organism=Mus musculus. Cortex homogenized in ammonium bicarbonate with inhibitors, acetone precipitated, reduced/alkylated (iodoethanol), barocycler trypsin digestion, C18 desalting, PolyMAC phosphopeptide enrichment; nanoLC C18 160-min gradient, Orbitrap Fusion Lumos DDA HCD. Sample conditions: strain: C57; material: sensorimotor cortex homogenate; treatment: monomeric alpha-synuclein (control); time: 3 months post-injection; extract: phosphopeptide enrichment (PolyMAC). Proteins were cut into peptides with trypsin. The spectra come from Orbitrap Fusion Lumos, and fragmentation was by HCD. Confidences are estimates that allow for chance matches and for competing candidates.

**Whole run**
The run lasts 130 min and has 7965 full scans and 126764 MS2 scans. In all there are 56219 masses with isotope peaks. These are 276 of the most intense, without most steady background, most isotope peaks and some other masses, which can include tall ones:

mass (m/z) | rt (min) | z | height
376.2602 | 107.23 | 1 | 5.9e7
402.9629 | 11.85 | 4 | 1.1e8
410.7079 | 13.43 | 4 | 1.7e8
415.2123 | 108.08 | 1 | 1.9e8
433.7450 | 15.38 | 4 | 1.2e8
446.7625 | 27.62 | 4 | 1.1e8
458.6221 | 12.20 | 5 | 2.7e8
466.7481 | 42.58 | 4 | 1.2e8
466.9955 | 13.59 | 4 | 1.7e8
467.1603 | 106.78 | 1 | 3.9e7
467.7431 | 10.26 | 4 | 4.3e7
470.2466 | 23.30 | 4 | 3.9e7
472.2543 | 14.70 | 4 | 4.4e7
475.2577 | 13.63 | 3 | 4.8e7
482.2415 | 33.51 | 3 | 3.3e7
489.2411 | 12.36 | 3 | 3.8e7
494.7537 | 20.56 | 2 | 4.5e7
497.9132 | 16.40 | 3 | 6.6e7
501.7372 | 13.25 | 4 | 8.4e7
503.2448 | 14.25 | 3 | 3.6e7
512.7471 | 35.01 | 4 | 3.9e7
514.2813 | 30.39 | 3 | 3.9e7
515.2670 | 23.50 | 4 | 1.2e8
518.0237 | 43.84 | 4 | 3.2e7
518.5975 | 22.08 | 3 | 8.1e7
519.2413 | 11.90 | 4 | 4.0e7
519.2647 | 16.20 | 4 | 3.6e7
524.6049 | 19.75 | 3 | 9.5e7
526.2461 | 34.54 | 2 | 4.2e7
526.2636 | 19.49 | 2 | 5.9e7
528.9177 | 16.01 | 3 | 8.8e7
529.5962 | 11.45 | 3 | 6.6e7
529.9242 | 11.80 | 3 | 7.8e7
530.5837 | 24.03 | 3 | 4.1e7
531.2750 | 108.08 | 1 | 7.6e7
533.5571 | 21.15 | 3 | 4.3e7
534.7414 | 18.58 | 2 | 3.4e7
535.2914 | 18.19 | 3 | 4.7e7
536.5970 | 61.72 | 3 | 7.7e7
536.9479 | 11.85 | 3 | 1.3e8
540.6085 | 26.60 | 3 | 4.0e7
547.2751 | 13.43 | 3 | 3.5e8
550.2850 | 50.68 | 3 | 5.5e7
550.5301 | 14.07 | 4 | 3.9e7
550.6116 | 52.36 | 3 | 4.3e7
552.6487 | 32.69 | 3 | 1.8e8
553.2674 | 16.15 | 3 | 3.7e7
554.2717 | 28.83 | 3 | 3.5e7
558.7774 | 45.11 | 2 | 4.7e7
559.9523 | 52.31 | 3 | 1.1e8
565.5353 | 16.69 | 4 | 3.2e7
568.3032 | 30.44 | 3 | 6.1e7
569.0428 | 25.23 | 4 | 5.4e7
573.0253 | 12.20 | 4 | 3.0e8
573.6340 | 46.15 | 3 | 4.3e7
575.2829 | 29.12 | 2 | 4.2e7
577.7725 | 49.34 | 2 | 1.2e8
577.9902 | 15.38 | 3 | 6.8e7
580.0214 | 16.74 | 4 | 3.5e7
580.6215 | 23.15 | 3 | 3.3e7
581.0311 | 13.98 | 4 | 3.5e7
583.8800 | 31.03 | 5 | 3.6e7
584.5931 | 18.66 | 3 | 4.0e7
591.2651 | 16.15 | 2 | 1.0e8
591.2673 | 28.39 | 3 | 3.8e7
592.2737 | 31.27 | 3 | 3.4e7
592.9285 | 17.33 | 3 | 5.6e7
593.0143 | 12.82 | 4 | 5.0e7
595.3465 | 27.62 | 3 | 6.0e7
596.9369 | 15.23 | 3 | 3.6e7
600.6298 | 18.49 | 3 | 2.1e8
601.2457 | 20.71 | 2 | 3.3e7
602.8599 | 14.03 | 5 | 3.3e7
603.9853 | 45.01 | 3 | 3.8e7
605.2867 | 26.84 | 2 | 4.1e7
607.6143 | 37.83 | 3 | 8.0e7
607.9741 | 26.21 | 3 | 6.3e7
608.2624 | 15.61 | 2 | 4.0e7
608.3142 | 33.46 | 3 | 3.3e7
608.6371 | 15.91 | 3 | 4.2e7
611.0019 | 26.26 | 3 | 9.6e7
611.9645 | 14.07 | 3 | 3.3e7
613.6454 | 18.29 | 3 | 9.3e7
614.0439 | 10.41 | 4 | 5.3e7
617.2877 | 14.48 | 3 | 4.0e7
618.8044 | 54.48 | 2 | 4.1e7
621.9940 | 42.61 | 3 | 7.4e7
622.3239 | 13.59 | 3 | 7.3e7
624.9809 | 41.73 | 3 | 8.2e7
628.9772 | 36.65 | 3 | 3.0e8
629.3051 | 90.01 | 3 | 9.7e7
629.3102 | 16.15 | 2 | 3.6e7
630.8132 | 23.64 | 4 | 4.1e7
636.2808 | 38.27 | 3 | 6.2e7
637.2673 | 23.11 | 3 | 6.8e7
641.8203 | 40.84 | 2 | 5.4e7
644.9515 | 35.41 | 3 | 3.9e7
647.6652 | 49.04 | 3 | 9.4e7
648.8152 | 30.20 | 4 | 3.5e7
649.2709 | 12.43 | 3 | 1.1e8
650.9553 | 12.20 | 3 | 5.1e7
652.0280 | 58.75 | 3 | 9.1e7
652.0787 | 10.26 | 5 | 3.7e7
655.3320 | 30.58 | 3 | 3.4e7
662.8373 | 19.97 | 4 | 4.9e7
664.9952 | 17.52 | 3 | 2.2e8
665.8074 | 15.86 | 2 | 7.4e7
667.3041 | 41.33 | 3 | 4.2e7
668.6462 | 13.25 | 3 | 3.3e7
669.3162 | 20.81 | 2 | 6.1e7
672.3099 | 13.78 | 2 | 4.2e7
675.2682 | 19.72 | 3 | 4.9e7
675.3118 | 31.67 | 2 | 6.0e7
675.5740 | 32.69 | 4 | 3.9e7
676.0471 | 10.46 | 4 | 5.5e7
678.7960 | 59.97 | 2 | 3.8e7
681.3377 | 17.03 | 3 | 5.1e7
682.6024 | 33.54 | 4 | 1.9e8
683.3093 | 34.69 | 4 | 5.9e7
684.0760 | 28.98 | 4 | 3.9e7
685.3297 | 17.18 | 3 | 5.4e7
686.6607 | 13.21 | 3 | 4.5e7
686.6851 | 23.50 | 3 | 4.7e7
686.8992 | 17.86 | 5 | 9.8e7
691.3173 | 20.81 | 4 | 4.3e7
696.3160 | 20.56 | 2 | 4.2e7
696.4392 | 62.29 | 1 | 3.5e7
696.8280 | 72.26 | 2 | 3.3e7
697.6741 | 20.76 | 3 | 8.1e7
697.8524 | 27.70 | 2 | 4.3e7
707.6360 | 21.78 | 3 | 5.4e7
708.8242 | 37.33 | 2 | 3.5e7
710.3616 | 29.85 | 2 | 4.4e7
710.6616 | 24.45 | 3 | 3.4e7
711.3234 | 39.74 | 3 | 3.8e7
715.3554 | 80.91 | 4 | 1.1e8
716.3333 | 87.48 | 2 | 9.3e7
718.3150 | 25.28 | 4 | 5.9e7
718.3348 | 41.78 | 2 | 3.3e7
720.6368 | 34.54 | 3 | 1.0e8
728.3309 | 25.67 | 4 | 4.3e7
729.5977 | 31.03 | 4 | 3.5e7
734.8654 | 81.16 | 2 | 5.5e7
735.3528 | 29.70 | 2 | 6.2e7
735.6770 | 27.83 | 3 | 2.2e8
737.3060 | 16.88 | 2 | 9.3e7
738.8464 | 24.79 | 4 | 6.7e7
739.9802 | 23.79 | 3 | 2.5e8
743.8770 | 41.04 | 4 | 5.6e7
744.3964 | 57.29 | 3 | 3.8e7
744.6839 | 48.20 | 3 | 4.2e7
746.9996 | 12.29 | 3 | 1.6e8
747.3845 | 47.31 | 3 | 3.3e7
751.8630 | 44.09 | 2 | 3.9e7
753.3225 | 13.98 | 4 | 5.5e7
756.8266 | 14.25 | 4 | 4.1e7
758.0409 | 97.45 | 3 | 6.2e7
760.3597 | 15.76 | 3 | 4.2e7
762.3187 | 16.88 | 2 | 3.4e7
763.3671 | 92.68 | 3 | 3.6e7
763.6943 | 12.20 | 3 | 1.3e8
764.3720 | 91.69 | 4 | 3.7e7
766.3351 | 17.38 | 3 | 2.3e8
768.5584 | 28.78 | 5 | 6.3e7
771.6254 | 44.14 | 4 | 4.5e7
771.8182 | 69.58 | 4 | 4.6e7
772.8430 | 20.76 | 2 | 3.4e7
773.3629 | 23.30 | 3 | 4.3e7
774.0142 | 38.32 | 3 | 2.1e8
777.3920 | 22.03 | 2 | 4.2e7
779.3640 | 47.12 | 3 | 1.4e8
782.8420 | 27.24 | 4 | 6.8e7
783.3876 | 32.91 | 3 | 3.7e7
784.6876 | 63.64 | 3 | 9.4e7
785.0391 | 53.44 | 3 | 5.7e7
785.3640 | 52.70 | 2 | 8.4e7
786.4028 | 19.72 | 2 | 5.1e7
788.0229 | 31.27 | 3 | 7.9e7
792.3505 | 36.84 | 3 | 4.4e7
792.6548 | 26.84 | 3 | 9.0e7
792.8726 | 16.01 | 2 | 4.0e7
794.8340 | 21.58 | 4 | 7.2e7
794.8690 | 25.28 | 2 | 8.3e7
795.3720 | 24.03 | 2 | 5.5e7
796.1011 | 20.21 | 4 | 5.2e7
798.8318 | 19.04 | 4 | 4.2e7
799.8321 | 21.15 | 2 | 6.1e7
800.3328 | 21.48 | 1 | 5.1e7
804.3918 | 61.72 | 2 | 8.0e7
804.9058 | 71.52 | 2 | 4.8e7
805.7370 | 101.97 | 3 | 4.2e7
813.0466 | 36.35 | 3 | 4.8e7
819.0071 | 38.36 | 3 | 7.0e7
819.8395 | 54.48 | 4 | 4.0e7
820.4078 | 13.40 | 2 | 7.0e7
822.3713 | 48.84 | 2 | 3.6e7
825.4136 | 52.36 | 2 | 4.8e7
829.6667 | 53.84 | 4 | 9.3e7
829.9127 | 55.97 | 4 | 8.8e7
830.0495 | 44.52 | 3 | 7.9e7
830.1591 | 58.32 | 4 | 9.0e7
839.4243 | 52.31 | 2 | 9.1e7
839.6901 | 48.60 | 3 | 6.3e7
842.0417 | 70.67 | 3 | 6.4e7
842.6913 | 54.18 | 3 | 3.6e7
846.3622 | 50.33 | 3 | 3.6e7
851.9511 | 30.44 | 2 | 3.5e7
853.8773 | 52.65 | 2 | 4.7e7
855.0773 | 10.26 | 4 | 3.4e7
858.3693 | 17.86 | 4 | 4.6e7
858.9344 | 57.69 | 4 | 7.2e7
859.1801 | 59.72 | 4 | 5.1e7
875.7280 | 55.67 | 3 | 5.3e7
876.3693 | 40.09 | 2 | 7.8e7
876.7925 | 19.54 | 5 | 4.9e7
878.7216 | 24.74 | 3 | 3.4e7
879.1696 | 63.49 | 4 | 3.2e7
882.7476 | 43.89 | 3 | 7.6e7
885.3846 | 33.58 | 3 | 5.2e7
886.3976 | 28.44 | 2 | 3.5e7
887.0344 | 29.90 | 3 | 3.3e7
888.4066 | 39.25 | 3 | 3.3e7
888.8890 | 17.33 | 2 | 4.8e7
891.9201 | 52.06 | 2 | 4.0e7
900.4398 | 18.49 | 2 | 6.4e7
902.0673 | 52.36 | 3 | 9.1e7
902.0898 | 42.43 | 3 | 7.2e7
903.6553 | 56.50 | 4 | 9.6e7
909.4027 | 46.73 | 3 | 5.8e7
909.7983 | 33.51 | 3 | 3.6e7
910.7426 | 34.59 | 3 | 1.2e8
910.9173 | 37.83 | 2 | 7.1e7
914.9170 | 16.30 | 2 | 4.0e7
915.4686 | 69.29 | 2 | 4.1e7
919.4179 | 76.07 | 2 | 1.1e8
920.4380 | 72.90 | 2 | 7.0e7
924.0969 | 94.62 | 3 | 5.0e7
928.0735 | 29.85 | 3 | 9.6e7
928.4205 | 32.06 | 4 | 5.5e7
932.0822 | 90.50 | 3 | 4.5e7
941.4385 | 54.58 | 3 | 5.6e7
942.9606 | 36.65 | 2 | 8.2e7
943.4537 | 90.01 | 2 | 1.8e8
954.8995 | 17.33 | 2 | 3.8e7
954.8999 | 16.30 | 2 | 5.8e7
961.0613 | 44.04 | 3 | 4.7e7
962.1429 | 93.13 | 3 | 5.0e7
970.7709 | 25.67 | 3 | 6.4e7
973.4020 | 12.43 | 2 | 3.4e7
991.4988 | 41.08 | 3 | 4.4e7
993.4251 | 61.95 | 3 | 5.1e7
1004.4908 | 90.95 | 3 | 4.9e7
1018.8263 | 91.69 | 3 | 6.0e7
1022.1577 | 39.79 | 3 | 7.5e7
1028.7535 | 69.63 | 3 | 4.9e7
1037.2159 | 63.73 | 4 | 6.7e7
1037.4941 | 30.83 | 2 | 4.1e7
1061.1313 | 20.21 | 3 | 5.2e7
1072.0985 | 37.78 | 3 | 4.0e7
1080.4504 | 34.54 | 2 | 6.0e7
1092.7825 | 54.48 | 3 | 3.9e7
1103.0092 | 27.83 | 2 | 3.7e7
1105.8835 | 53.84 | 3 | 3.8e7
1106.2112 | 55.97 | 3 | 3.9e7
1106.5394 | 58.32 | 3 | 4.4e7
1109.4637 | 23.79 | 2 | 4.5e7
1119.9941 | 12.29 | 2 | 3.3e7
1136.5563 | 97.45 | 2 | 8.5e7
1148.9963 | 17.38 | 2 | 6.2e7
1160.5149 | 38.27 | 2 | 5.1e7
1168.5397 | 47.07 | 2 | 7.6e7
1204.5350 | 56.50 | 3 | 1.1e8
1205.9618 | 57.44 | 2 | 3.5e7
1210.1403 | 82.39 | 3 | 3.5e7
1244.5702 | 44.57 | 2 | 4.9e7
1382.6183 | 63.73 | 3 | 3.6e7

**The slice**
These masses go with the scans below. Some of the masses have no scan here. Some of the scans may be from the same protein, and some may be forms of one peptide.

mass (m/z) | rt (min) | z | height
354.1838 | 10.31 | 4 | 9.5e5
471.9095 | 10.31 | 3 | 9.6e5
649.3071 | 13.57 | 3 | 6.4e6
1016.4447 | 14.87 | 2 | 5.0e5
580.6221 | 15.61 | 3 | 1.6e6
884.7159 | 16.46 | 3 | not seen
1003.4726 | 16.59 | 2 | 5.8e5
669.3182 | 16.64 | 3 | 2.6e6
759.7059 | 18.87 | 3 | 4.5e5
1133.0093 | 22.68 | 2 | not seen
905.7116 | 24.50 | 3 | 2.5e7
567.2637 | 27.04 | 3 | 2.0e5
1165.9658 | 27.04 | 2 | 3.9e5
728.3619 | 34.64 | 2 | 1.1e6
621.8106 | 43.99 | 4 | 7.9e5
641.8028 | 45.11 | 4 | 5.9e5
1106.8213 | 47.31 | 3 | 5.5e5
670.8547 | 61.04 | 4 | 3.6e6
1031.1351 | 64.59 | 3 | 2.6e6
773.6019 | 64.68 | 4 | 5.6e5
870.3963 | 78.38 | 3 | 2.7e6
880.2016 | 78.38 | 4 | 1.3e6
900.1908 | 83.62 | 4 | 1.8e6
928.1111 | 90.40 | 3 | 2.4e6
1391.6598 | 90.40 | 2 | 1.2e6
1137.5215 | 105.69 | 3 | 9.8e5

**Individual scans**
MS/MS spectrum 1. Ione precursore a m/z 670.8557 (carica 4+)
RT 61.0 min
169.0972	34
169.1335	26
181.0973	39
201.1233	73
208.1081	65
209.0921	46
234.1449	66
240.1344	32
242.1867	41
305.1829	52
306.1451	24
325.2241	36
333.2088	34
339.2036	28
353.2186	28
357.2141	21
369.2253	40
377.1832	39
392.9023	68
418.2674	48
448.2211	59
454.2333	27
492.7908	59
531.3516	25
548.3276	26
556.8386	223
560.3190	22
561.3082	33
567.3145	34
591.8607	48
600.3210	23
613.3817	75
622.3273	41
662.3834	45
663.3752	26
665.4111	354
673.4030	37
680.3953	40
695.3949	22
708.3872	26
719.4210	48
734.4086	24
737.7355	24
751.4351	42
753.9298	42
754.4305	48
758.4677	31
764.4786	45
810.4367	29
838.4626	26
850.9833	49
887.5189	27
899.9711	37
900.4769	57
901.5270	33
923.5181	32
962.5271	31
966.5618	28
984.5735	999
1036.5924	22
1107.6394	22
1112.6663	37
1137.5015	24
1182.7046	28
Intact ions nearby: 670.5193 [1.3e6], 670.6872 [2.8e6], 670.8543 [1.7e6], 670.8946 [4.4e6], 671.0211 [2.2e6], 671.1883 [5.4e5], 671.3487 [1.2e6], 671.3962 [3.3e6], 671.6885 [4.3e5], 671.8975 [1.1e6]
First choice: PSQSASPVKPPS[Phospho]PGTPALHVPAKPPR [0.90]
Explained peaks:
325.2241,PVK internal
333.2088,y(6)++
369.2253,y(3)+
591.8607,y(11)++
600.3210,y(17)+++
662.3834,y(13)-NH3++
665.4111,y(6)+
708.3872,y(20)+++
719.4210,y(14)++
753.9298,y(15)-H3PO4++
754.4305,y(15)-H3PO4++ isotope
764.4786,y(7)+
850.9833,y(17)-H3PO4++
899.9711,y(17)++
900.4769,y(17)++ isotope
1182.7046,y(11)+

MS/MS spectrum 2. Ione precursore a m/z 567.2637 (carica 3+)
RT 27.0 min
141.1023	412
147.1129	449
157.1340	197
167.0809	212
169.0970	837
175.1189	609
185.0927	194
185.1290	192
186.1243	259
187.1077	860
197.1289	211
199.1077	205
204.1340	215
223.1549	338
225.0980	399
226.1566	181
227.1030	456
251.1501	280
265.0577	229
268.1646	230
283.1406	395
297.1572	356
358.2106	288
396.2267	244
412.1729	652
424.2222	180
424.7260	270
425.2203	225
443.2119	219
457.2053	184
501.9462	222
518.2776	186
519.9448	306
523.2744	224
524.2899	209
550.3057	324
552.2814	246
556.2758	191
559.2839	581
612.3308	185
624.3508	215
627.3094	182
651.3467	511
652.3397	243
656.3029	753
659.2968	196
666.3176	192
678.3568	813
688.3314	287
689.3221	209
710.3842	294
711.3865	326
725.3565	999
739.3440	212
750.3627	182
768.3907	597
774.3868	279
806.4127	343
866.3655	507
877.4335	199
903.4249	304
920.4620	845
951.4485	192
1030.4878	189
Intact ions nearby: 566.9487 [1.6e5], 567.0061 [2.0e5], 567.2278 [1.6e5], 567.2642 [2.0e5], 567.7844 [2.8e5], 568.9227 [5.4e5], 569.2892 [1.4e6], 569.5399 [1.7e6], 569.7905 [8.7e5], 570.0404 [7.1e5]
First choice: VPASPAGAPEPS[Phospho]PGETR [0.90]
Explained peaks:
175.1189,y(1)+
197.1289,b(2)+
268.1646,b(3)+
412.1729,y(7)++
559.2839,y(5)+
651.3467,b(8)+
725.3565,y(7)-H3PO4+
877.4335,b(10)+
951.4485,y(9)-H3PO4+

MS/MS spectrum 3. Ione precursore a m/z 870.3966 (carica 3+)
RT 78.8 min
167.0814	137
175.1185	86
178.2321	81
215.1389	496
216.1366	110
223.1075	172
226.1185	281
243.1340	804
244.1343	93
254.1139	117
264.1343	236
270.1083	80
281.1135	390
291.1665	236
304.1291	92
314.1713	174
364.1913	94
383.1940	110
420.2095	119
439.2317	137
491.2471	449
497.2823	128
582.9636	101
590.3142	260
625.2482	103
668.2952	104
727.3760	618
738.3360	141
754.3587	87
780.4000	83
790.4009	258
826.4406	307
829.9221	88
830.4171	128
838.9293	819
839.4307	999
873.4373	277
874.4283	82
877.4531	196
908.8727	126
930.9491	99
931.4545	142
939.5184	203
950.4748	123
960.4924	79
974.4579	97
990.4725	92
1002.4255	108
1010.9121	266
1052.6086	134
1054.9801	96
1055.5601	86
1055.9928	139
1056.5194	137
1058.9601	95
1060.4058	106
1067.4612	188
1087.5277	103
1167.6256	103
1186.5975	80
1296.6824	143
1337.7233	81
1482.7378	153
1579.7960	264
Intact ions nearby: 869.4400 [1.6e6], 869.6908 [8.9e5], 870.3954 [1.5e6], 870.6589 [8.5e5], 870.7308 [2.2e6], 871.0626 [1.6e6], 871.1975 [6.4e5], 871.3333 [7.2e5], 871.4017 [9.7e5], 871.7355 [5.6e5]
First choice: LEASYSDS[Phospho]PPGEEDLLVHVAEGSK [0.99]
Explained peaks:
215.1389,a(2)+
216.1366,y(2)-H2O+
243.1340,b(2)+
291.1665,y(3)+
314.1713,b(3)+
364.1913,y(7)++
383.1940,b(4)-H2O+
420.2095,y(4)+
491.2471,y(5)+
590.3142,y(6)+
625.2482,PPGEED internal
727.3760,y(7)+
790.4009,y(15)++
826.4406,y(8)+
829.9221,y(16)-H2O++
830.4171,y(16)-NH3++
838.9293,y(16)++
839.4307,y(16)++ isotope
873.4373,y(17)-H3PO4++
930.9491,y(18)-H3PO4++
931.4545,y(18)-H3PO4++ isotope
939.5184,y(9)+
1052.6086,y(10)+
1055.9928,y(20)-H3PO4++
1296.6824,y(12)+
1482.7378,y(14)+
1579.7960,y(15)+

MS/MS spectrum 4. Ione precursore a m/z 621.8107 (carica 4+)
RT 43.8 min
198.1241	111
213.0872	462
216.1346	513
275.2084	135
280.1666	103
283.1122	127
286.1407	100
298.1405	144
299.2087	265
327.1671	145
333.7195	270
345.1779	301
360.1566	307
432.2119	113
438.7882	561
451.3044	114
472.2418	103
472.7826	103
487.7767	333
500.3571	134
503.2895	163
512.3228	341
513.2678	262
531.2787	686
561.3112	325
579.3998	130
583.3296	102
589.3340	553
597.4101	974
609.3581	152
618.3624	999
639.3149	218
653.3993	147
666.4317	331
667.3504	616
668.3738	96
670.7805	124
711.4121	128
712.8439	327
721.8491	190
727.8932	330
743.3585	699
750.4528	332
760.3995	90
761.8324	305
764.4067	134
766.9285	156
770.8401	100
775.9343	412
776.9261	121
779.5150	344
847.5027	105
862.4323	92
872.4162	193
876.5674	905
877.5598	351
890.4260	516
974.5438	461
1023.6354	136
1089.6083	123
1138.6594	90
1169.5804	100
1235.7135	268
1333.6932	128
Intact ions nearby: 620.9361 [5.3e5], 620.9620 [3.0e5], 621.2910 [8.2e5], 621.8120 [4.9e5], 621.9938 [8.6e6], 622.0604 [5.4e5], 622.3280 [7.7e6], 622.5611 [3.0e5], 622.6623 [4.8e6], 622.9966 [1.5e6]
First choice: TGIRT[Phospho]DSREDEISPPPPNPVVK [0.30] / TGIRTDS[Phospho]REDEISPPPPNPVVK [0.30] / T[Phospho]GIRTDSREDEISPPPPNPVVK [0.20] / TGIRTDSREDEIS[Phospho]PPPPNPVVK [0.05]
The fragments leave the site open.
Explained peaks (first sequence):
472.7826,y(9)++
653.3993,y(6)+
670.7805,b(11)++
721.8491,b(13)-H3PO4++
750.4528,y(7)+
761.8324,b(13)-H2O++
770.8401,b(13)++
847.5027,y(8)+

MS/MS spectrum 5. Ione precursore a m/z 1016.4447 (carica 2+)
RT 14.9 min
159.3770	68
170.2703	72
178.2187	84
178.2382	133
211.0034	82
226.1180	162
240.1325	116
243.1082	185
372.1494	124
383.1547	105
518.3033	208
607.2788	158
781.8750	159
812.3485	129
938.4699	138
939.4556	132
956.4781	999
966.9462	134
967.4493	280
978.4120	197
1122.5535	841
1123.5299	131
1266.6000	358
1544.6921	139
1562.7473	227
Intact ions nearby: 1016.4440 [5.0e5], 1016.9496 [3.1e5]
First choice: GGQEPAGAGSPS[Phospho]PPEDRNTK [0.90]
Explained peaks:
226.1180,PAG internal
243.1082,b(3)+
372.1494,b(4)+
518.3033,y(4)+
781.8750,y(16)-H3PO4++
812.3485,b(10)+
938.4699,y(8)-H2O+
939.4556,y(8)-NH3+
956.4781,y(8)+
967.4493,prec-H3PO4++
1122.5535,y(10)-H3PO4+
1266.6000,y(12)-H3PO4+
1562.7473,y(16)-H3PO4+

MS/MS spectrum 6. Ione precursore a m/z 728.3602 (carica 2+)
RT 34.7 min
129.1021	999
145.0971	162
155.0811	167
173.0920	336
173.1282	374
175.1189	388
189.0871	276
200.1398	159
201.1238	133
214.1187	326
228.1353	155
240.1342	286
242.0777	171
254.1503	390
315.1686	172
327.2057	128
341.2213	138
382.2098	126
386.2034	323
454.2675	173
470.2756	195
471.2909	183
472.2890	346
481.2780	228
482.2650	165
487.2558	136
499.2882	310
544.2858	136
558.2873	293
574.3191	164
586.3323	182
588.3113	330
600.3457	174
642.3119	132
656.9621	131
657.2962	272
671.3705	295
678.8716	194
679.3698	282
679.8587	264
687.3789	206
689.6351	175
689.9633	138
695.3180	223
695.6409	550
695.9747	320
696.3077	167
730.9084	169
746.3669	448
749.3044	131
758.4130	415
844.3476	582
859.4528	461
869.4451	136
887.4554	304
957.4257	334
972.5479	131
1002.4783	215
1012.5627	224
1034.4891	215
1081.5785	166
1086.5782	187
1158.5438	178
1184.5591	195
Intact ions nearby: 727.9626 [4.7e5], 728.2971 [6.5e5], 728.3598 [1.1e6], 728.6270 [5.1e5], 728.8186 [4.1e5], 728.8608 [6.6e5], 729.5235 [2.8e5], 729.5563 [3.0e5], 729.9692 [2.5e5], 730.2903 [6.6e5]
First choice: ATVNLLGDEKKST[Phospho] [0.70] / ATVNLLGDEKKS[Phospho]T [0.25]
The fragments leave the site open.
Explained peaks (first sequence):
145.0971,a(2)+
155.0811,b(2)-H2O+
173.0920,b(2)+
189.0871,y(2)-H3PO4+
254.1503,b(3)-H2O+
315.1686,TVN internal
341.2213,NLL internal
386.2034,b(4)+
471.2909,a(5)+
481.2780,b(5)-H2O+
482.2650,b(5)-NH3+
499.2882,b(5)+
574.3191,y(5)-H3PO4+
642.3119,y(11)++
679.3698,prec-H3PO4++
746.3669,y(7)-H3PO4+
844.3476,y(7)+
859.4528,y(8)-H3PO4+
957.4257,y(8)+
972.5479,y(9)-H3PO4+
1086.5782,y(10)-H3PO4+
1184.5591,y(10)+

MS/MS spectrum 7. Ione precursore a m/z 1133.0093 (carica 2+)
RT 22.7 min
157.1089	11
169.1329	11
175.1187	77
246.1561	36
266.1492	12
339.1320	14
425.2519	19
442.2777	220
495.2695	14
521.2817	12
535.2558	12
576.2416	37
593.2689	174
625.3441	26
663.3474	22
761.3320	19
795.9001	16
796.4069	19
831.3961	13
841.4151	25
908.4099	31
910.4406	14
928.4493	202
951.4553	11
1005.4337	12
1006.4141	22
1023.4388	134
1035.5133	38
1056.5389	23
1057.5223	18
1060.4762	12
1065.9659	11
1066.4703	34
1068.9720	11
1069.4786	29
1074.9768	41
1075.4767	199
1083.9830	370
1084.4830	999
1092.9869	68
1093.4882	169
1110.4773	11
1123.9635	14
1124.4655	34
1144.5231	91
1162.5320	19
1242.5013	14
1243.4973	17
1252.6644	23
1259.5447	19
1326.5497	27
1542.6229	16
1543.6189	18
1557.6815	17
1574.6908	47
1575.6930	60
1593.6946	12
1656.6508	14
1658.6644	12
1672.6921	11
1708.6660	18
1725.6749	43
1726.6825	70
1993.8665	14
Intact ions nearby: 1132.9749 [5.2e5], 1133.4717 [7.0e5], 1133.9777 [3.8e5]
First choice: SVSESSPGDS[Phospho]PVKPPEGSSGAAR [0.75] / S[Phospho]VSESSPGDSPVKPPEGSSGAAR [0.10]
The fragments leave the site open.
Explained peaks (first sequence):
157.1089,y(1)-H2O+
175.1187,y(1)+
246.1561,y(2)+
795.9001,y(17)-H3PO4++
796.4069,y(17)-H3PO4++ isotope
831.3961,y(9)+
910.4406,y(10)-H2O+
928.4493,y(10)+
1056.5389,y(11)+
1252.6644,y(13)+
1574.6908,y(16)-NH3+
1575.6930,y(16)-NH3+ isotope

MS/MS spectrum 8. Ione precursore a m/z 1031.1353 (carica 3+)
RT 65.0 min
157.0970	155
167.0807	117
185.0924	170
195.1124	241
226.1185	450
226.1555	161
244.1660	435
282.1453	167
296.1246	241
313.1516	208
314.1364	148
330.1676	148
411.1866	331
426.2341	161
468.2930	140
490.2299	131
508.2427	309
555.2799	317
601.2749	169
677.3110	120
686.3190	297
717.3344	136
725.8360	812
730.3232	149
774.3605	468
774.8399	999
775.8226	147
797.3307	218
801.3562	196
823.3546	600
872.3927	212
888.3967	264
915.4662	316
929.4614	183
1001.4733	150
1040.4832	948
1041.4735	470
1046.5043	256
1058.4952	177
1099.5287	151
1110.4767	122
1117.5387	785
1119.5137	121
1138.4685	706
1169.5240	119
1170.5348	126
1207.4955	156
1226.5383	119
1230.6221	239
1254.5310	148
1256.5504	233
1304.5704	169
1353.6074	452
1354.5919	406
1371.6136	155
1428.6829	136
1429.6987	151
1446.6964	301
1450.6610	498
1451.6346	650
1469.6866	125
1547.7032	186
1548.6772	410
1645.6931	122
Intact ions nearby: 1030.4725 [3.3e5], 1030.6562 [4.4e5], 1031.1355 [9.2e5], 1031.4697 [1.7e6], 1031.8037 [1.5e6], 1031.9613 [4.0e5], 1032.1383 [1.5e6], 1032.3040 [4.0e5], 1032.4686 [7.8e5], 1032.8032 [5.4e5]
First choice: KTPQSLEMMAIESPPPSEPAAAEC[Carbamidomethyl]QS[Phospho]PK [0.99]
Explained peaks:
157.0970,y(3)-H3PO4++
167.0807,SP-H2O internal
185.0924,SP internal
195.1124,PP internal
226.1185,PQ internal
226.1555,y(2)-H2O+
244.1660,y(2)+
282.1453,SPP internal
296.1246,ESP-H2O internal
313.1516,PQS internal
314.1364,ESP internal
330.1676,SLE internal
411.1866,ESPP internal
426.2341,PQSL internal
508.2427,PPPSE internal
555.2799,PQSLE internal
601.2749,y(5)-H3PO4+
677.3110,y(13)-H3PO4++
686.3190,PQSLEM internal
725.8360,y(14)-H3PO4++
730.3232,y(6)-H3PO4+
774.3605,y(15)-H3PO4++
801.3562,y(7)-H3PO4+
823.3546,y(15)++
872.3927,y(8)-H3PO4+
915.4662,b(8)+
1040.4832,y(10)-H3PO4+
1046.5043,b(9)+
1099.5287,b(10)-H2O+
1117.5387,b(10)+
1138.4685,y(10)+
1169.5240,y(11)-H3PO4+
1170.5348,y(11)-H3PO4+ isotope
1230.6221,b(11)+
1256.5504,y(12)-H3PO4+
1353.6074,y(13)-H3PO4+
1428.6829,b(13)-H2O+
1446.6964,b(13)+
1450.6610,y(14)-H3PO4+
1547.7032,y(15)-H3PO4+
1645.6931,y(15)+

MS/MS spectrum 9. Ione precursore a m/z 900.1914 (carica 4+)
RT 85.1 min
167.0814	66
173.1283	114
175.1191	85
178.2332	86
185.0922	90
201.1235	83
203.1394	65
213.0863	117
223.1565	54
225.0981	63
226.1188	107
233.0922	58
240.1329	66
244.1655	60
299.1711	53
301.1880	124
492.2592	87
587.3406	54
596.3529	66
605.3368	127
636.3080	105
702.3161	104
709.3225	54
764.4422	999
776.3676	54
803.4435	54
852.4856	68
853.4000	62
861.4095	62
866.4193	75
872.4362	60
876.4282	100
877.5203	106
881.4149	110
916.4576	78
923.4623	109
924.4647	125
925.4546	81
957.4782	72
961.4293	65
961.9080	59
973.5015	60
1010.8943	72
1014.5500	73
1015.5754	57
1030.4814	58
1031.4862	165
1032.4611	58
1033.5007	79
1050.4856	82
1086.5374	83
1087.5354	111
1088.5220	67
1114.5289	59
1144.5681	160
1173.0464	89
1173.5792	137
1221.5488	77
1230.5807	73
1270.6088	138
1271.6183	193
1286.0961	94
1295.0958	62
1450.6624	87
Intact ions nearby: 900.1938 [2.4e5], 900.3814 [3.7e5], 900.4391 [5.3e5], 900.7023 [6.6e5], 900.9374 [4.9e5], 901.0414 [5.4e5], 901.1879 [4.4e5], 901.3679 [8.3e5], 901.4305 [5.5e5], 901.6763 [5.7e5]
First choice: SS[Phospho]PQLDPLRKS[Phospho]PTMEQAVQTASAHLPAPAPVGR [0.25] / S[Phospho]S[Phospho]PQLDPLRKSPTMEQAVQTASAHLPAPAPVGR [0.20] / S[Phospho]SPQLDPLRKS[Phospho]PTMEQAVQTASAHLPAPAPVGR [0.10]
The fragments leave the site open.
Explained peaks (first sequence):
175.1191,y(1)+
240.1329,APA internal
299.1711,QAV internal
596.3529,y(6)+
636.3080,b(11)-H3PO4++
709.3225,b(18)+++
764.4422,y(8)+
877.5203,y(9)+
1271.6183,b(11)-H3PO4+

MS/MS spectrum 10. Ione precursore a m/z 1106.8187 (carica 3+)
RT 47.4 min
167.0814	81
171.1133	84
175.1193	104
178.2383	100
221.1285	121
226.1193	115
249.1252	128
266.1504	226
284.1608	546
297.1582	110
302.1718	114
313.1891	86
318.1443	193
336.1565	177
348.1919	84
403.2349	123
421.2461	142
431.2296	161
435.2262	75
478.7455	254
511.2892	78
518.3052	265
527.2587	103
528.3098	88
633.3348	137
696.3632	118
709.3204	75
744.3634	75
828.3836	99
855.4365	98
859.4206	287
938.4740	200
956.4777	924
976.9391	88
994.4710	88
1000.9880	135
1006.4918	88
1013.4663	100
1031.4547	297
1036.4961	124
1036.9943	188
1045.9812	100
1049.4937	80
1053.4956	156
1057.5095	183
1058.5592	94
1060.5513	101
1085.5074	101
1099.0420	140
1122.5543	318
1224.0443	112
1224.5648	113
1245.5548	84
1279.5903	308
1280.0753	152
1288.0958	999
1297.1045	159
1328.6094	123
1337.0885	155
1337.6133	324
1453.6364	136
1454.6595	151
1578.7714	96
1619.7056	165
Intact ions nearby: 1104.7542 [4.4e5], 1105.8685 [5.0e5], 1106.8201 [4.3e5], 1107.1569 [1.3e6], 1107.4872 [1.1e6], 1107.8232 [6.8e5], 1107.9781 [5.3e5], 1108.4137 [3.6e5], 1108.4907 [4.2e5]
First choice: LSTFVPYQDRGGQEPAGAGS[Phospho]PS[Phospho]PPEDRNTK [0.90]
Explained peaks:
226.1193,PAG internal
284.1608,b(3)-H2O+
297.1582,PAGA internal
302.1718,b(3)+
318.1443,STF-H2O internal
336.1565,STF internal
348.1919,TFV internal
431.2296,b(4)-H2O+
435.2262,STFV internal
478.7455,y(8)++
518.3052,y(4)+
633.3348,y(5)+
709.3204,y(13)-H3PO4++
744.3634,y(6)-H2O+
859.4206,y(7)+
938.4740,y(8)-H2O+
956.4777,y(8)+
1000.9880,b(20)-H3PO4++
1049.4937,b(21)-H3PO4++
1085.5074,y(21)-H3PO4++
1122.5543,y(10)-H3PO4+
1337.0885,y(25)-H3PO4++
1578.7714,b(14)+

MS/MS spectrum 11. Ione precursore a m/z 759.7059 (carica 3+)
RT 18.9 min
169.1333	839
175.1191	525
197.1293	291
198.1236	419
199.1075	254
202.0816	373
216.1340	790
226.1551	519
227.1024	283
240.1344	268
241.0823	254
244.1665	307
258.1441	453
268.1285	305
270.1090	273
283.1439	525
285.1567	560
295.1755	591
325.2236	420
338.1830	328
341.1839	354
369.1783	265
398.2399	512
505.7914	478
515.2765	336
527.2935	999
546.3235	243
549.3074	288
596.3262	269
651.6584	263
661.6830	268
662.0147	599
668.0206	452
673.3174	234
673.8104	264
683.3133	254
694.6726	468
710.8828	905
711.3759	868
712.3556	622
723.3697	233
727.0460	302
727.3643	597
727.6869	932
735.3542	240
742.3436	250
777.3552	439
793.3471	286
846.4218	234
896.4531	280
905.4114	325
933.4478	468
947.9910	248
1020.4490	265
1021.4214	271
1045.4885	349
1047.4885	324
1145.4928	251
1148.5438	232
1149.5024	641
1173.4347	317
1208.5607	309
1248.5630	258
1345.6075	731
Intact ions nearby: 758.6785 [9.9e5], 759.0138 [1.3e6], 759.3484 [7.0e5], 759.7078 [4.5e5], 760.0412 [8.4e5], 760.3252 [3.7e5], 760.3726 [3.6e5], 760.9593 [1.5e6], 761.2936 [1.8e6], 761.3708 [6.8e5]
First choice: SKS[Phospho]PKPVKPVEDEDDTGLQK [0.85]
Explained peaks:
198.1236,b(2)-H2O+
199.1075,b(2)-NH3+
216.1340,b(2)+
258.1441,y(2)-NH3+
285.1567,b(3)-H3PO4+
325.2236,KPV internal
515.2765,b(9)++
546.3235,y(5)+
673.3174,y(12)++
727.0460,prec-H3PO4+++
896.4531,b(17)-H3PO4++
905.4114,y(8)+
947.9910,y(17)++
1020.4490,y(9)+
1149.5024,y(10)+
1248.5630,y(11)+
1345.6075,y(12)+

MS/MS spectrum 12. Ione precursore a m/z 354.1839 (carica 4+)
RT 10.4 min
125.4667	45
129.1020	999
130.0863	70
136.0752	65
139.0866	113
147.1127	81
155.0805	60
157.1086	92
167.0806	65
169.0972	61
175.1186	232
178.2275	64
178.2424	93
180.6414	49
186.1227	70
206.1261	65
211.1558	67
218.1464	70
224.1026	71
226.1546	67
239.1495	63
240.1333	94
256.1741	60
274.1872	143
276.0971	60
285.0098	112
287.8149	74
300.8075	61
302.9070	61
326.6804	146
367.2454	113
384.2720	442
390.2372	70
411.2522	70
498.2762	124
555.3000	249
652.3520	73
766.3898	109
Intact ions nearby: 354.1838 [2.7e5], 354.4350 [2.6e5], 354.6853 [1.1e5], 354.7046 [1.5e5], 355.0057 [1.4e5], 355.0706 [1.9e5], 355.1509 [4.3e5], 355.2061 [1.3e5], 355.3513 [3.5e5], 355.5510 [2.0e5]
First choice: RVKS[Phospho]PGGPGSHVR [0.99]
Explained peaks:
155.0805,PG internal
157.1086,y(1)-H2O+
175.1186,y(1)+
206.1261,y(3)++
239.1495,b(2)-NH3+
256.1741,b(2)+
274.1872,y(2)+
326.6804,y(6)++
367.2454,b(3)-NH3+
384.2720,b(3)+
411.2522,y(3)+
498.2762,y(4)+
555.3000,y(5)+
652.3520,y(6)+
766.3898,y(8)+

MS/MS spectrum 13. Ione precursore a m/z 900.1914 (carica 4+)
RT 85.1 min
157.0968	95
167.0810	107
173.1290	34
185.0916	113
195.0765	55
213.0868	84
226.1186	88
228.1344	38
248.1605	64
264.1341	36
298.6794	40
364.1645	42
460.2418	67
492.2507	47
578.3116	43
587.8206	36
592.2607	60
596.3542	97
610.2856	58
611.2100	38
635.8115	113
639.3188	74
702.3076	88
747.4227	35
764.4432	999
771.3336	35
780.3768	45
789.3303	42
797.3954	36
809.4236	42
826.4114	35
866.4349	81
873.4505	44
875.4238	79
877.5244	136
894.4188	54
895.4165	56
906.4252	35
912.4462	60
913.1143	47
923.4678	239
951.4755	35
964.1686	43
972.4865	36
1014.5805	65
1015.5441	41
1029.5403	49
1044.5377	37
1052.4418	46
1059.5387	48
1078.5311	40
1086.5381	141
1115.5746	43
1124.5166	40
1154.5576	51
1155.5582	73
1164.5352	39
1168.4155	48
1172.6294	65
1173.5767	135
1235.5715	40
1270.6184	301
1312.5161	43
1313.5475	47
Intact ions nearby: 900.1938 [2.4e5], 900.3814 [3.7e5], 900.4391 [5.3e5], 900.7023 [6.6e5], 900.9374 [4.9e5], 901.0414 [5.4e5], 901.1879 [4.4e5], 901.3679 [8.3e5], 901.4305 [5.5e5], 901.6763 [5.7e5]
First choice: SS[Phospho]PQLDPLRKS[Phospho]PTMEQAVQTASAHLPAPAPVGR [0.20] / S[Phospho]SPQLDPLRKS[Phospho]PTMEQAVQTASAHLPAPAPVGR [0.15]
The fragments leave the site open.
Explained peaks (first sequence):
298.6794,y(6)++
578.3116,y(12)-NH3++
596.3542,y(6)+
610.2856,b(6)-H3PO4+
747.4227,y(8)-NH3+
764.4432,y(8)+
877.5244,y(9)+
964.1686,y(27)+++
1014.5805,y(10)+
1078.5311,b(19)-H3PO4++

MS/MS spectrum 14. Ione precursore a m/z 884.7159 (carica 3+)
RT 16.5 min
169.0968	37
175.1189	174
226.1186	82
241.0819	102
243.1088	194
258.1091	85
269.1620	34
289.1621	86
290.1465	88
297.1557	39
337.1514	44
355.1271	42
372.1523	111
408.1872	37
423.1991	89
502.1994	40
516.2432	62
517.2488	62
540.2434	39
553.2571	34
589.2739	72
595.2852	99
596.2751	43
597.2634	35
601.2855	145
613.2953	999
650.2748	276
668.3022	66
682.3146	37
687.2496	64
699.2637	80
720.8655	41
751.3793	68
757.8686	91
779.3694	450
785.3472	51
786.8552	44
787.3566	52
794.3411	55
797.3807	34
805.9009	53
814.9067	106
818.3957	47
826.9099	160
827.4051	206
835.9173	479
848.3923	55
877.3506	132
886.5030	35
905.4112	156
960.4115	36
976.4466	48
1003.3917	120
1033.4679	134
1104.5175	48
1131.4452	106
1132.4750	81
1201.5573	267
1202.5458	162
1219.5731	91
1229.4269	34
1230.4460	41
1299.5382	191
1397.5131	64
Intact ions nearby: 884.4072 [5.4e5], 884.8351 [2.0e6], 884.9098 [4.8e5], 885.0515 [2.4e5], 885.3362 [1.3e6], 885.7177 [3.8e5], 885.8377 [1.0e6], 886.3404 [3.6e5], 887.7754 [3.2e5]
First choice: unassigned

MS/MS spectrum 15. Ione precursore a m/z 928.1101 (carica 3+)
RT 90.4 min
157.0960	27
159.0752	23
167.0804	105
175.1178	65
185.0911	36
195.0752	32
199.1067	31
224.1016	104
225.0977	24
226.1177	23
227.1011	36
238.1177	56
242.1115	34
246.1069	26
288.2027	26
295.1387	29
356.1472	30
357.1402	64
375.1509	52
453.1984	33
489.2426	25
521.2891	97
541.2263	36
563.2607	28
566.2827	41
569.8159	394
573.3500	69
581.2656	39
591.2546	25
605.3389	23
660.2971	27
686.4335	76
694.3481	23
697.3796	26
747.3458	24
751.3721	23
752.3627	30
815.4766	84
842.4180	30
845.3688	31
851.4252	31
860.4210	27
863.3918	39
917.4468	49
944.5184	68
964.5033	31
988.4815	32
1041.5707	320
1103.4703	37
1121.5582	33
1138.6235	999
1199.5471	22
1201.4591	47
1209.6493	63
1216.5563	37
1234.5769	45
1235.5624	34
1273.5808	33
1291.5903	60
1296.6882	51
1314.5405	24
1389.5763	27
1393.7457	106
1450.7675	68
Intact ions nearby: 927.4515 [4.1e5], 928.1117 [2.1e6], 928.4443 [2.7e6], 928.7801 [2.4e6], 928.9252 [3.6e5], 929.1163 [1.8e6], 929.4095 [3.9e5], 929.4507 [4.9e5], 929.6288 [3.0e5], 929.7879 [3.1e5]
First choice: TGSEPS[Phospho]PPQGGGSLGPSAPPEEIWVLR [0.95] / TGSEPSPPQGGGS[Phospho]LGPSAPPEEIWVLR [0.05]
The fragments leave the site open.
Explained peaks (first sequence):
157.0960,PS-CO internal
159.0752,b(2)+
167.0804,PS-H2O internal
175.1178,y(1)+
185.0911,PS internal
199.1067,EP-CO internal
224.1016,GPS-H2O internal
226.1177,PQ internal
227.1011,EP internal
242.1115,GPS internal
246.1069,b(3)+
288.2027,y(2)+
356.1472,PEE internal
357.1402,b(4)-H2O+
375.1509,b(4)+
453.1984,PPEE internal
521.2891,y(8)++
541.2263,b(6)-H3PO4+
566.2827,PPEEI internal
569.8159,y(9)++
573.3500,y(4)+
605.3389,y(10)++
686.4335,y(5)+
697.3796,y(12)++
752.3627,PPEEIW internal
815.4766,y(6)+
863.3918,b(9)-H3PO4+
944.5184,y(7)+
1041.5707,y(8)+
1138.6235,y(9)+
1201.4591,b(13)-H2O+
1234.5769,b(14)-H3PO4+
1291.5903,b(15)-H3PO4+
1296.6882,y(11)+
1314.5405,b(14)-H2O+
1389.5763,b(15)+
1393.7457,y(12)+
1450.7675,y(13)+

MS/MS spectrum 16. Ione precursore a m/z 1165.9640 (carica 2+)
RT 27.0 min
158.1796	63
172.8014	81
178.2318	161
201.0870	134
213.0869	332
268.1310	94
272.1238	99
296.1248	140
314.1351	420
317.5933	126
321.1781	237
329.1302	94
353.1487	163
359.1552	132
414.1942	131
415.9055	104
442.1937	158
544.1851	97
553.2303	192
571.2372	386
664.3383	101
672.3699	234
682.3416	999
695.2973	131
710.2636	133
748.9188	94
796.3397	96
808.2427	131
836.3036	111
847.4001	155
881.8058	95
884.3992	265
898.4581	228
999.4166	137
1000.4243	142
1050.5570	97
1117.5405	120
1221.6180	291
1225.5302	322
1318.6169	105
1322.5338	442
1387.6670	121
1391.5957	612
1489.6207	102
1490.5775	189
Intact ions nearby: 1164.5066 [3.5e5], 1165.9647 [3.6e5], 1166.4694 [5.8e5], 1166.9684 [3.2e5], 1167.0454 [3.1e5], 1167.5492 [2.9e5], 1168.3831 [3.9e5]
First choice: EAAPDTGAEPS[Phospho]PEDSDPTYSSK [0.90]
Explained peaks:
201.0870,b(2)+
272.1238,b(3)+
296.1248,PDT-H2O internal
314.1351,PDT internal
321.1781,y(3)+
359.1552,TGAE internal
442.1937,PDTGA internal
544.1851,PEDSD internal
571.2372,PDTGAE internal
682.3416,y(6)+
695.2973,b(8)-H2O+
796.3397,y(15)-H3PO4++
884.3992,y(8)+
1225.5302,y(11)+
1391.5957,y(13)-H3PO4+

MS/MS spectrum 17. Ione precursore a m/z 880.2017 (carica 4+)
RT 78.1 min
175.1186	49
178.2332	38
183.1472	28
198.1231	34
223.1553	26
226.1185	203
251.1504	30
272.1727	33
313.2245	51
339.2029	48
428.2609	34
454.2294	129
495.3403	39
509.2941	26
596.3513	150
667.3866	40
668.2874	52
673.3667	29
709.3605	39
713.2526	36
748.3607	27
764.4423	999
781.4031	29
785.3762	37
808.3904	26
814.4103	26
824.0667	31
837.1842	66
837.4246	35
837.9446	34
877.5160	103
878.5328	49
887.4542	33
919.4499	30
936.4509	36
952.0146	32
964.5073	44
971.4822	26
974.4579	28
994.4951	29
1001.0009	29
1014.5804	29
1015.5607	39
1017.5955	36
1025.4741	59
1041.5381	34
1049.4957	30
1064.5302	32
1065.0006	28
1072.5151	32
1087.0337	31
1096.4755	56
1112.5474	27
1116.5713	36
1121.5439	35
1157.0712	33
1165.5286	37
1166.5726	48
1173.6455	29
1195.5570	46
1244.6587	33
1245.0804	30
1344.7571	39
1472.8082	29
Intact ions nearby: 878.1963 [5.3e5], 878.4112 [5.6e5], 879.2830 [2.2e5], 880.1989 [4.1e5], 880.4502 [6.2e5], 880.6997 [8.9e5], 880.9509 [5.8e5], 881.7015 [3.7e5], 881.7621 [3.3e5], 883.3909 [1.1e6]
First choice: SSPQLDPLRKS[Phospho]PTMEQAVQTASAHLPAPAPVGR [0.30] / SS[Phospho]PQLDPLRKSPTMEQAVQTASAHLPAPAPVGR [0.25] / S[Phospho]SPQLDPLRKSPTMEQAVQTASAHLPAPAPVGR [0.20] / SSPQLDPLRKSPTMEQAVQTAS[Phospho]AHLPAPAPVGR [0.05]
The fragments leave the site open.
Explained peaks (first sequence):
175.1186,y(1)+
339.2029,PQL internal
428.2609,y(4)+
454.2294,PQLD internal
495.3403,PLRK internal
596.3513,y(6)+
667.3866,y(7)+
764.4423,y(8)+
877.5160,y(9)+
1014.5804,y(10)+
1472.8082,y(15)+

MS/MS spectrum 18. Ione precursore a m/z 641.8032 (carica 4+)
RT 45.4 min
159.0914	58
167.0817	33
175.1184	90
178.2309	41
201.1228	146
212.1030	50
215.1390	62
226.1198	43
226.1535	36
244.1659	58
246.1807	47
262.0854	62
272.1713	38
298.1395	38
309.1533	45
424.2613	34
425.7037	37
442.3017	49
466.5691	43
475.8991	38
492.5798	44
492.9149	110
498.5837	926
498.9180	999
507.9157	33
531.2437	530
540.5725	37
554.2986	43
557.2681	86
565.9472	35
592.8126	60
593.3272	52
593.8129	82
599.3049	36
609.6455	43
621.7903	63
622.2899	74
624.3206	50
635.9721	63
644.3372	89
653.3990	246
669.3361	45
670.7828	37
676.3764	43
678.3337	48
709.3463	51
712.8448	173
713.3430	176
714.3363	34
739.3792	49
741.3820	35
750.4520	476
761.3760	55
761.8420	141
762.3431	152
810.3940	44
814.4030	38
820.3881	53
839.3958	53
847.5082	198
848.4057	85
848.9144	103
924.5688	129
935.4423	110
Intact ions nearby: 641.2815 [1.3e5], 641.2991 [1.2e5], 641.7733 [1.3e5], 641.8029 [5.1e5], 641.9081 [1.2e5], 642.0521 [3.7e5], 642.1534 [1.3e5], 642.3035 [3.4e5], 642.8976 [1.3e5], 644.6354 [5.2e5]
First choice: TGIRTDS[Phospho]REDEIS[Phospho]PPPPNPVVK [0.80] / T[Phospho]GIRTDSREDEIS[Phospho]PPPPNPVVK [0.05]
The fragments leave the site open.
Explained peaks (first sequence):
244.1659,a(3)+
246.1807,y(2)+
424.2613,y(8)++
442.3017,y(4)+
557.2681,b(10)-H3PO4++
621.7903,b(11)-H3PO4++
622.2899,b(11)-H3PO4++ isotope
644.3372,b(6)+
653.3990,y(6)+
670.7828,b(11)++
678.3337,b(12)-H3PO4++
750.4520,y(7)+
761.8420,b(13)-H3PO4++
762.3431,b(13)-H3PO4++ isotope
847.5082,y(8)+

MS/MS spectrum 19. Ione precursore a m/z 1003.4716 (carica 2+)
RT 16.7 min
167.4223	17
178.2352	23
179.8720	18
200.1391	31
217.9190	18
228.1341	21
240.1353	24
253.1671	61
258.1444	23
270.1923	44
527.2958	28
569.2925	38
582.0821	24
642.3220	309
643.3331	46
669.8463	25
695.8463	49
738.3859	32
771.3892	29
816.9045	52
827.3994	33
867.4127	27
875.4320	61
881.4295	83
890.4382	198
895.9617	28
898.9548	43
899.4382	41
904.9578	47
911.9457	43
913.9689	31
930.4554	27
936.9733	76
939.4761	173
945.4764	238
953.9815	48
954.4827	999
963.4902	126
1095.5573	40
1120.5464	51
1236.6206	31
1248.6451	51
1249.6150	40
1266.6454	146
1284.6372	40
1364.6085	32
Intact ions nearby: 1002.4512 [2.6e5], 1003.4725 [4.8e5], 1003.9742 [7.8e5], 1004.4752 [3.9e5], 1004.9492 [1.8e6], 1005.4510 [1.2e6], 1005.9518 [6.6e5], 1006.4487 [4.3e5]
First choice: IRQEDGQGPRPSS[Phospho]IEEK [0.65] / IRQEDGQGPRPS[Phospho]SIEEK [0.35]
The fragments leave the site open.
Explained peaks (first sequence):
253.1671,b(2)-NH3+
258.1444,y(2)-H2O+
270.1923,b(2)+
527.2958,b(4)+
569.2925,b(10)++
642.3220,b(5)+
695.8463,b(13)-H3PO4++
771.3892,y(7)-H3PO4+
816.9045,b(15)-H3PO4++
827.3994,b(7)+
881.4295,b(16)-H3PO4++
954.4827,prec-H3PO4++
1120.5464,b(10)-NH3+
1266.6454,y(12)-H3PO4+
1364.6085,y(12)+

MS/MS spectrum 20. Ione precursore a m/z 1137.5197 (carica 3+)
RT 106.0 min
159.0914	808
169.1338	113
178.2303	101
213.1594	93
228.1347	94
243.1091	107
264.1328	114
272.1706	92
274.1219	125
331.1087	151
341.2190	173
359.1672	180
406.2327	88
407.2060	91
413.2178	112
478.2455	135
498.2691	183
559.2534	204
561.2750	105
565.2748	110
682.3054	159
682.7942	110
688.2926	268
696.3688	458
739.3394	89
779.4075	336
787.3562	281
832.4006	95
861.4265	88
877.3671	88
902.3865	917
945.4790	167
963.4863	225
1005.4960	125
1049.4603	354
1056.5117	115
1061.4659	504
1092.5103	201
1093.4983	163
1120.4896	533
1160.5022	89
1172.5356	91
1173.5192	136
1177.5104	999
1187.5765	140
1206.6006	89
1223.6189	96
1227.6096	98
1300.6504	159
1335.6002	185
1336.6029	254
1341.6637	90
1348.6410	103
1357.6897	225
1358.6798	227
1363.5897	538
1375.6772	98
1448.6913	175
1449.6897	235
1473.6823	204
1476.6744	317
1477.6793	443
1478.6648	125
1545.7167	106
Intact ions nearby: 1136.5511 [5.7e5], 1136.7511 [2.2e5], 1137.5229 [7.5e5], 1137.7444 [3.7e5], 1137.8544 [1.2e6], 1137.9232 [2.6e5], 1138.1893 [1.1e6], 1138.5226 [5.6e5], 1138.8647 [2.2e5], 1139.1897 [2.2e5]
First choice: RSDAEEVDFAGWLC[Carbamidomethyl]STIGLNQPST[Phospho]PTHAASI [0.95]
Explained peaks:
159.0914,immonium W
228.1347,LN internal
243.1091,NQ internal
274.1219,LC[Carbamidomethyl] internal
359.1672,b(3)+
407.2060,PTHA internal
413.2178,GLNQ internal
498.2691,y(5)+
559.2534,b(5)+
565.2748,PTHAAS internal
682.3054,b(12)++
688.2926,b(6)+
696.3688,y(7)+
779.4075,y(8)-H3PO4+
787.3562,b(7)+
902.3865,b(8)+
963.4863,y(10)-H3PO4+
1049.4603,b(9)+
1061.4659,y(10)+
1120.4896,b(10)+
1160.5022,b(11)-NH3+
1172.5356,y(22)-H2O++
1177.5104,b(11)+
1335.6002,a(12)+
1336.6029,a(12)+ isotope
1363.5897,b(12)+
1375.6772,y(14)-H3PO4+
1473.6823,y(14)+
1476.6744,b(13)+
1477.6793,b(13)+ isotope

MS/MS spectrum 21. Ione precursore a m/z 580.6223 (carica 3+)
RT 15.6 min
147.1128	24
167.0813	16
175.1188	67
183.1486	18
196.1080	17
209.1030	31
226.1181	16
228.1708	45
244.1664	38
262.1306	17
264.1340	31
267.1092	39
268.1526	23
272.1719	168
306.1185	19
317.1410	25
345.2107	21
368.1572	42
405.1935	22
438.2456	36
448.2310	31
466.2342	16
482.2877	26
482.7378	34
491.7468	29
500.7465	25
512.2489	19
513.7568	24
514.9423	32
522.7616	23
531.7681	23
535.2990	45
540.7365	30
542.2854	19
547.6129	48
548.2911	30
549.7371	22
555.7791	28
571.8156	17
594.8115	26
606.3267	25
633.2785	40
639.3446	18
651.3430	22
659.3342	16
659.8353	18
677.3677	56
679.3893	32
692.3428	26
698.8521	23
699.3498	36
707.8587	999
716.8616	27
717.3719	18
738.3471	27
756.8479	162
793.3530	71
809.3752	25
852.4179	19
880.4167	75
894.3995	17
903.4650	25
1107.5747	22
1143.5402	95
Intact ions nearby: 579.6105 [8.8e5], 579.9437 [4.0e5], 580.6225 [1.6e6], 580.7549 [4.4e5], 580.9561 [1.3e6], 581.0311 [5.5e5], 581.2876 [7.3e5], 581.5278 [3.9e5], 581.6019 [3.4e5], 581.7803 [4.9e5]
First choice: VKPEREPEAAPPS[Phospho]PR [0.99]
Explained peaks:
175.1188,y(1)+
228.1708,b(2)+
268.1526,y(5)-H3PO4++
272.1719,y(2)+
317.1410,y(5)++
438.2456,y(4)-H3PO4+
512.2489,PERE internal
535.2990,y(5)-H3PO4+
594.8115,y(11)-H3PO4++
606.3267,y(6)-H3PO4+
633.2785,y(5)+
651.3430,b(12)++
659.3342,y(12)-H3PO4++
659.8353,y(12)-H3PO4++ isotope
677.3677,y(7)-H3PO4+
707.8587,y(13)-H3PO4++
756.8479,y(13)++
903.4650,y(9)-H3PO4+
1107.5747,b(10)+

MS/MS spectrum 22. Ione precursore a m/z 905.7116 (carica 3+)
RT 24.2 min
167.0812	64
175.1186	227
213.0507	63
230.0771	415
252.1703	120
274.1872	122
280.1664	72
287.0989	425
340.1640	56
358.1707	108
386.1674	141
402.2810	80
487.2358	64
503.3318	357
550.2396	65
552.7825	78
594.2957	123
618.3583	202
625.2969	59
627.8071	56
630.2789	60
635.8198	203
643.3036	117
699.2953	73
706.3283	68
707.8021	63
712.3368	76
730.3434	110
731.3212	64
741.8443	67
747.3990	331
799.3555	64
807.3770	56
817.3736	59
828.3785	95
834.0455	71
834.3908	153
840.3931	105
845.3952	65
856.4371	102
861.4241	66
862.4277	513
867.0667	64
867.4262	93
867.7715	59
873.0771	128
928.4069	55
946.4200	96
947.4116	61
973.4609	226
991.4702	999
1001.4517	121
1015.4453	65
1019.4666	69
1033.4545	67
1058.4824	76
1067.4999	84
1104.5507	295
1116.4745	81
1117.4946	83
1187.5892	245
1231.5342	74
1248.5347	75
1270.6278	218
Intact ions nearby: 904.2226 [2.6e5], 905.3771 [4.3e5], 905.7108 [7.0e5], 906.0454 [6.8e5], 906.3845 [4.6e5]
First choice: no confident match

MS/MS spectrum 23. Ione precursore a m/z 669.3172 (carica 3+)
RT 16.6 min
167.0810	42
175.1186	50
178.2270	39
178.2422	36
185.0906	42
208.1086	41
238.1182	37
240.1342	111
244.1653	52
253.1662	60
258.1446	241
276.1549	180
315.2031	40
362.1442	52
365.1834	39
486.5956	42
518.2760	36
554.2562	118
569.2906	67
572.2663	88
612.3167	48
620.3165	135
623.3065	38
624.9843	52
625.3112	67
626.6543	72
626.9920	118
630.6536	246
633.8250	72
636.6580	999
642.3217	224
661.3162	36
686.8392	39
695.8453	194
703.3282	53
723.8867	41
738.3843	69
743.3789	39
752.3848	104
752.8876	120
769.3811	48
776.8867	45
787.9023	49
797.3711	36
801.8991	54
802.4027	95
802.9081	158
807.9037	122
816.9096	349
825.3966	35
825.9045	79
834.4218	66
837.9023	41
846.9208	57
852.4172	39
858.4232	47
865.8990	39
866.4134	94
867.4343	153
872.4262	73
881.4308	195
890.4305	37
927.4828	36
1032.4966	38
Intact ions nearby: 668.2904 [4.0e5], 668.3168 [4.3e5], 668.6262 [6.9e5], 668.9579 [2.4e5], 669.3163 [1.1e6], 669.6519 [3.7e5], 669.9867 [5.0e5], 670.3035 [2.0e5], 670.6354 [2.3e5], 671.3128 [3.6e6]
First choice: IRQEDGQGPRPSS[Phospho]IEEK [0.60] / IRQEDGQGPRPS[Phospho]SIEEK [0.30]
The fragments leave the site open.
Explained peaks (first sequence):
167.0810,PS-H2O internal
185.0906,PS internal
253.1662,b(2)-NH3+
258.1446,y(2)-H2O+
276.1549,y(2)+
518.2760,y(4)+
569.2906,b(10)++
633.8250,y(12)-H3PO4++
636.6580,prec-H3PO4+++
642.3217,b(5)+
695.8453,b(13)-H3PO4++
752.3848,b(14)-H3PO4++
752.8876,b(14)-H3PO4++ isotope
816.9096,b(15)-H3PO4++
865.8990,b(15)++
866.4134,b(8)-H2O+
881.4308,b(16)-H3PO4++
927.4828,y(8)-H3PO4+

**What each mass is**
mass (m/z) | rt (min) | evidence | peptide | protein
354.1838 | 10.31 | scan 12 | RVKS[Phospho]PGGPGSHVR | Trim3
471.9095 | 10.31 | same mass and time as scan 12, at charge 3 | RVKS[Phospho]PGGPGSHVR | Trim3
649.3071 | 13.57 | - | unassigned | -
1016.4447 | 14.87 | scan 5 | GGQEPAGAGSPS[Phospho]PPEDRNTK | Pcdh1
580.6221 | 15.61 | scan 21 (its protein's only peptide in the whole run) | VKPEREPEAAPPS[Phospho]PR | Ercc5 (rests on one peptide)
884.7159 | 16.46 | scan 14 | unassigned | -
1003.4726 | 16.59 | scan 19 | IRQEDGQGPRPSS[Phospho]IEEK (site uncertain) | Caskin1
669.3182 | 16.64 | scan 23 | IRQEDGQGPRPSS[Phospho]IEEK (site uncertain) | Caskin1
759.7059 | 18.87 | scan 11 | SKS[Phospho]PKPVKPVEDEDDTGLQK | Pcdh1
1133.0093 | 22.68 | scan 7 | SVSESSPGDS[Phospho]PVKPPEGSSGAAR (site uncertain) | Caskin1
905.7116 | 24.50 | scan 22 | unassigned | -
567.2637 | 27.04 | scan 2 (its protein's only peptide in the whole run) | VPASPAGAPEPS[Phospho]PGETR | Tmem271rt (rests on one peptide)
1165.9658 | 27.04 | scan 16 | EAAPDTGAEPS[Phospho]PEDSDPTYSSK | Ccar2
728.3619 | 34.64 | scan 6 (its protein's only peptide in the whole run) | ATVNLLGDEKKST[Phospho] (site uncertain) | Reep5 (rests on one peptide)
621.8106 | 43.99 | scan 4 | TGIRT[Phospho]DSREDEISPPPPNPVVK (site uncertain) | Prkar1a
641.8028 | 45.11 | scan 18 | TGIRTDS[Phospho]REDEIS[Phospho]PPPPNPVVK (site uncertain) | Prkar1a
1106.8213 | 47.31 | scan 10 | LSTFVPYQDRGGQEPAGAGS[Phospho]PS[Phospho]PPEDRNTK | Pcdh1
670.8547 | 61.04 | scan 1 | PSQSASPVKPPS[Phospho]PGTPALHVPAKPPR | Caskin1
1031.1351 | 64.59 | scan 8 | KTPQSLEMMAIESPPPSEPAAAEC[Carbamidomethyl]QS[Phospho]PK | Caskin1
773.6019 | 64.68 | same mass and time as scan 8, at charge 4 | KTPQSLEMMAIESPPPSEPAAAEC[Carbamidomethyl]QS[Phospho]PK | Caskin1
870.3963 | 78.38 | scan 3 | LEASYSDS[Phospho]PPGEEDLLVHVAEGSK | Atg9a
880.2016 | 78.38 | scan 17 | SSPQLDPLRKS[Phospho]PTMEQAVQTASAHLPAPAPVGR (only a guess) | Lsm14a, if the peptide is right
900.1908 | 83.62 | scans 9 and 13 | SS[Phospho]PQLDPLRKS[Phospho]PTMEQAVQTASAHLPAPAPVGR (only a guess) | Lsm14a, if the peptide is right
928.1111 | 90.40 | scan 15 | TGSEPS[Phospho]PPQGGGSLGPSAPPEEIWVLR (site uncertain) | Caskin1
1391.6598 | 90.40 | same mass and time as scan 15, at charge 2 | TGSEPS[Phospho]PPQGGGSLGPSAPPEEIWVLR (site uncertain) | Caskin1
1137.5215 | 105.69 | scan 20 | RSDAEEVDFAGWLC[Carbamidomethyl]STIGLNQPST[Phospho]PTHAASI | Map2k1

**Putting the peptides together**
- Scans 1, 7, 8, 15, 19 and 23: 5 peptides of Caskin-1 (Caskin1, Q6P9K8). These scans cover residues 353-379, 423-445, 625-652, 1321-1346 and 1390-1406 of its 1431 residues.
- Scans 5, 10 and 11: 3 peptides of Protocadherin 1 (Pcdh1, F7BJK1). These scans cover residues 755-774 and 991-1020 of its 1077 residues.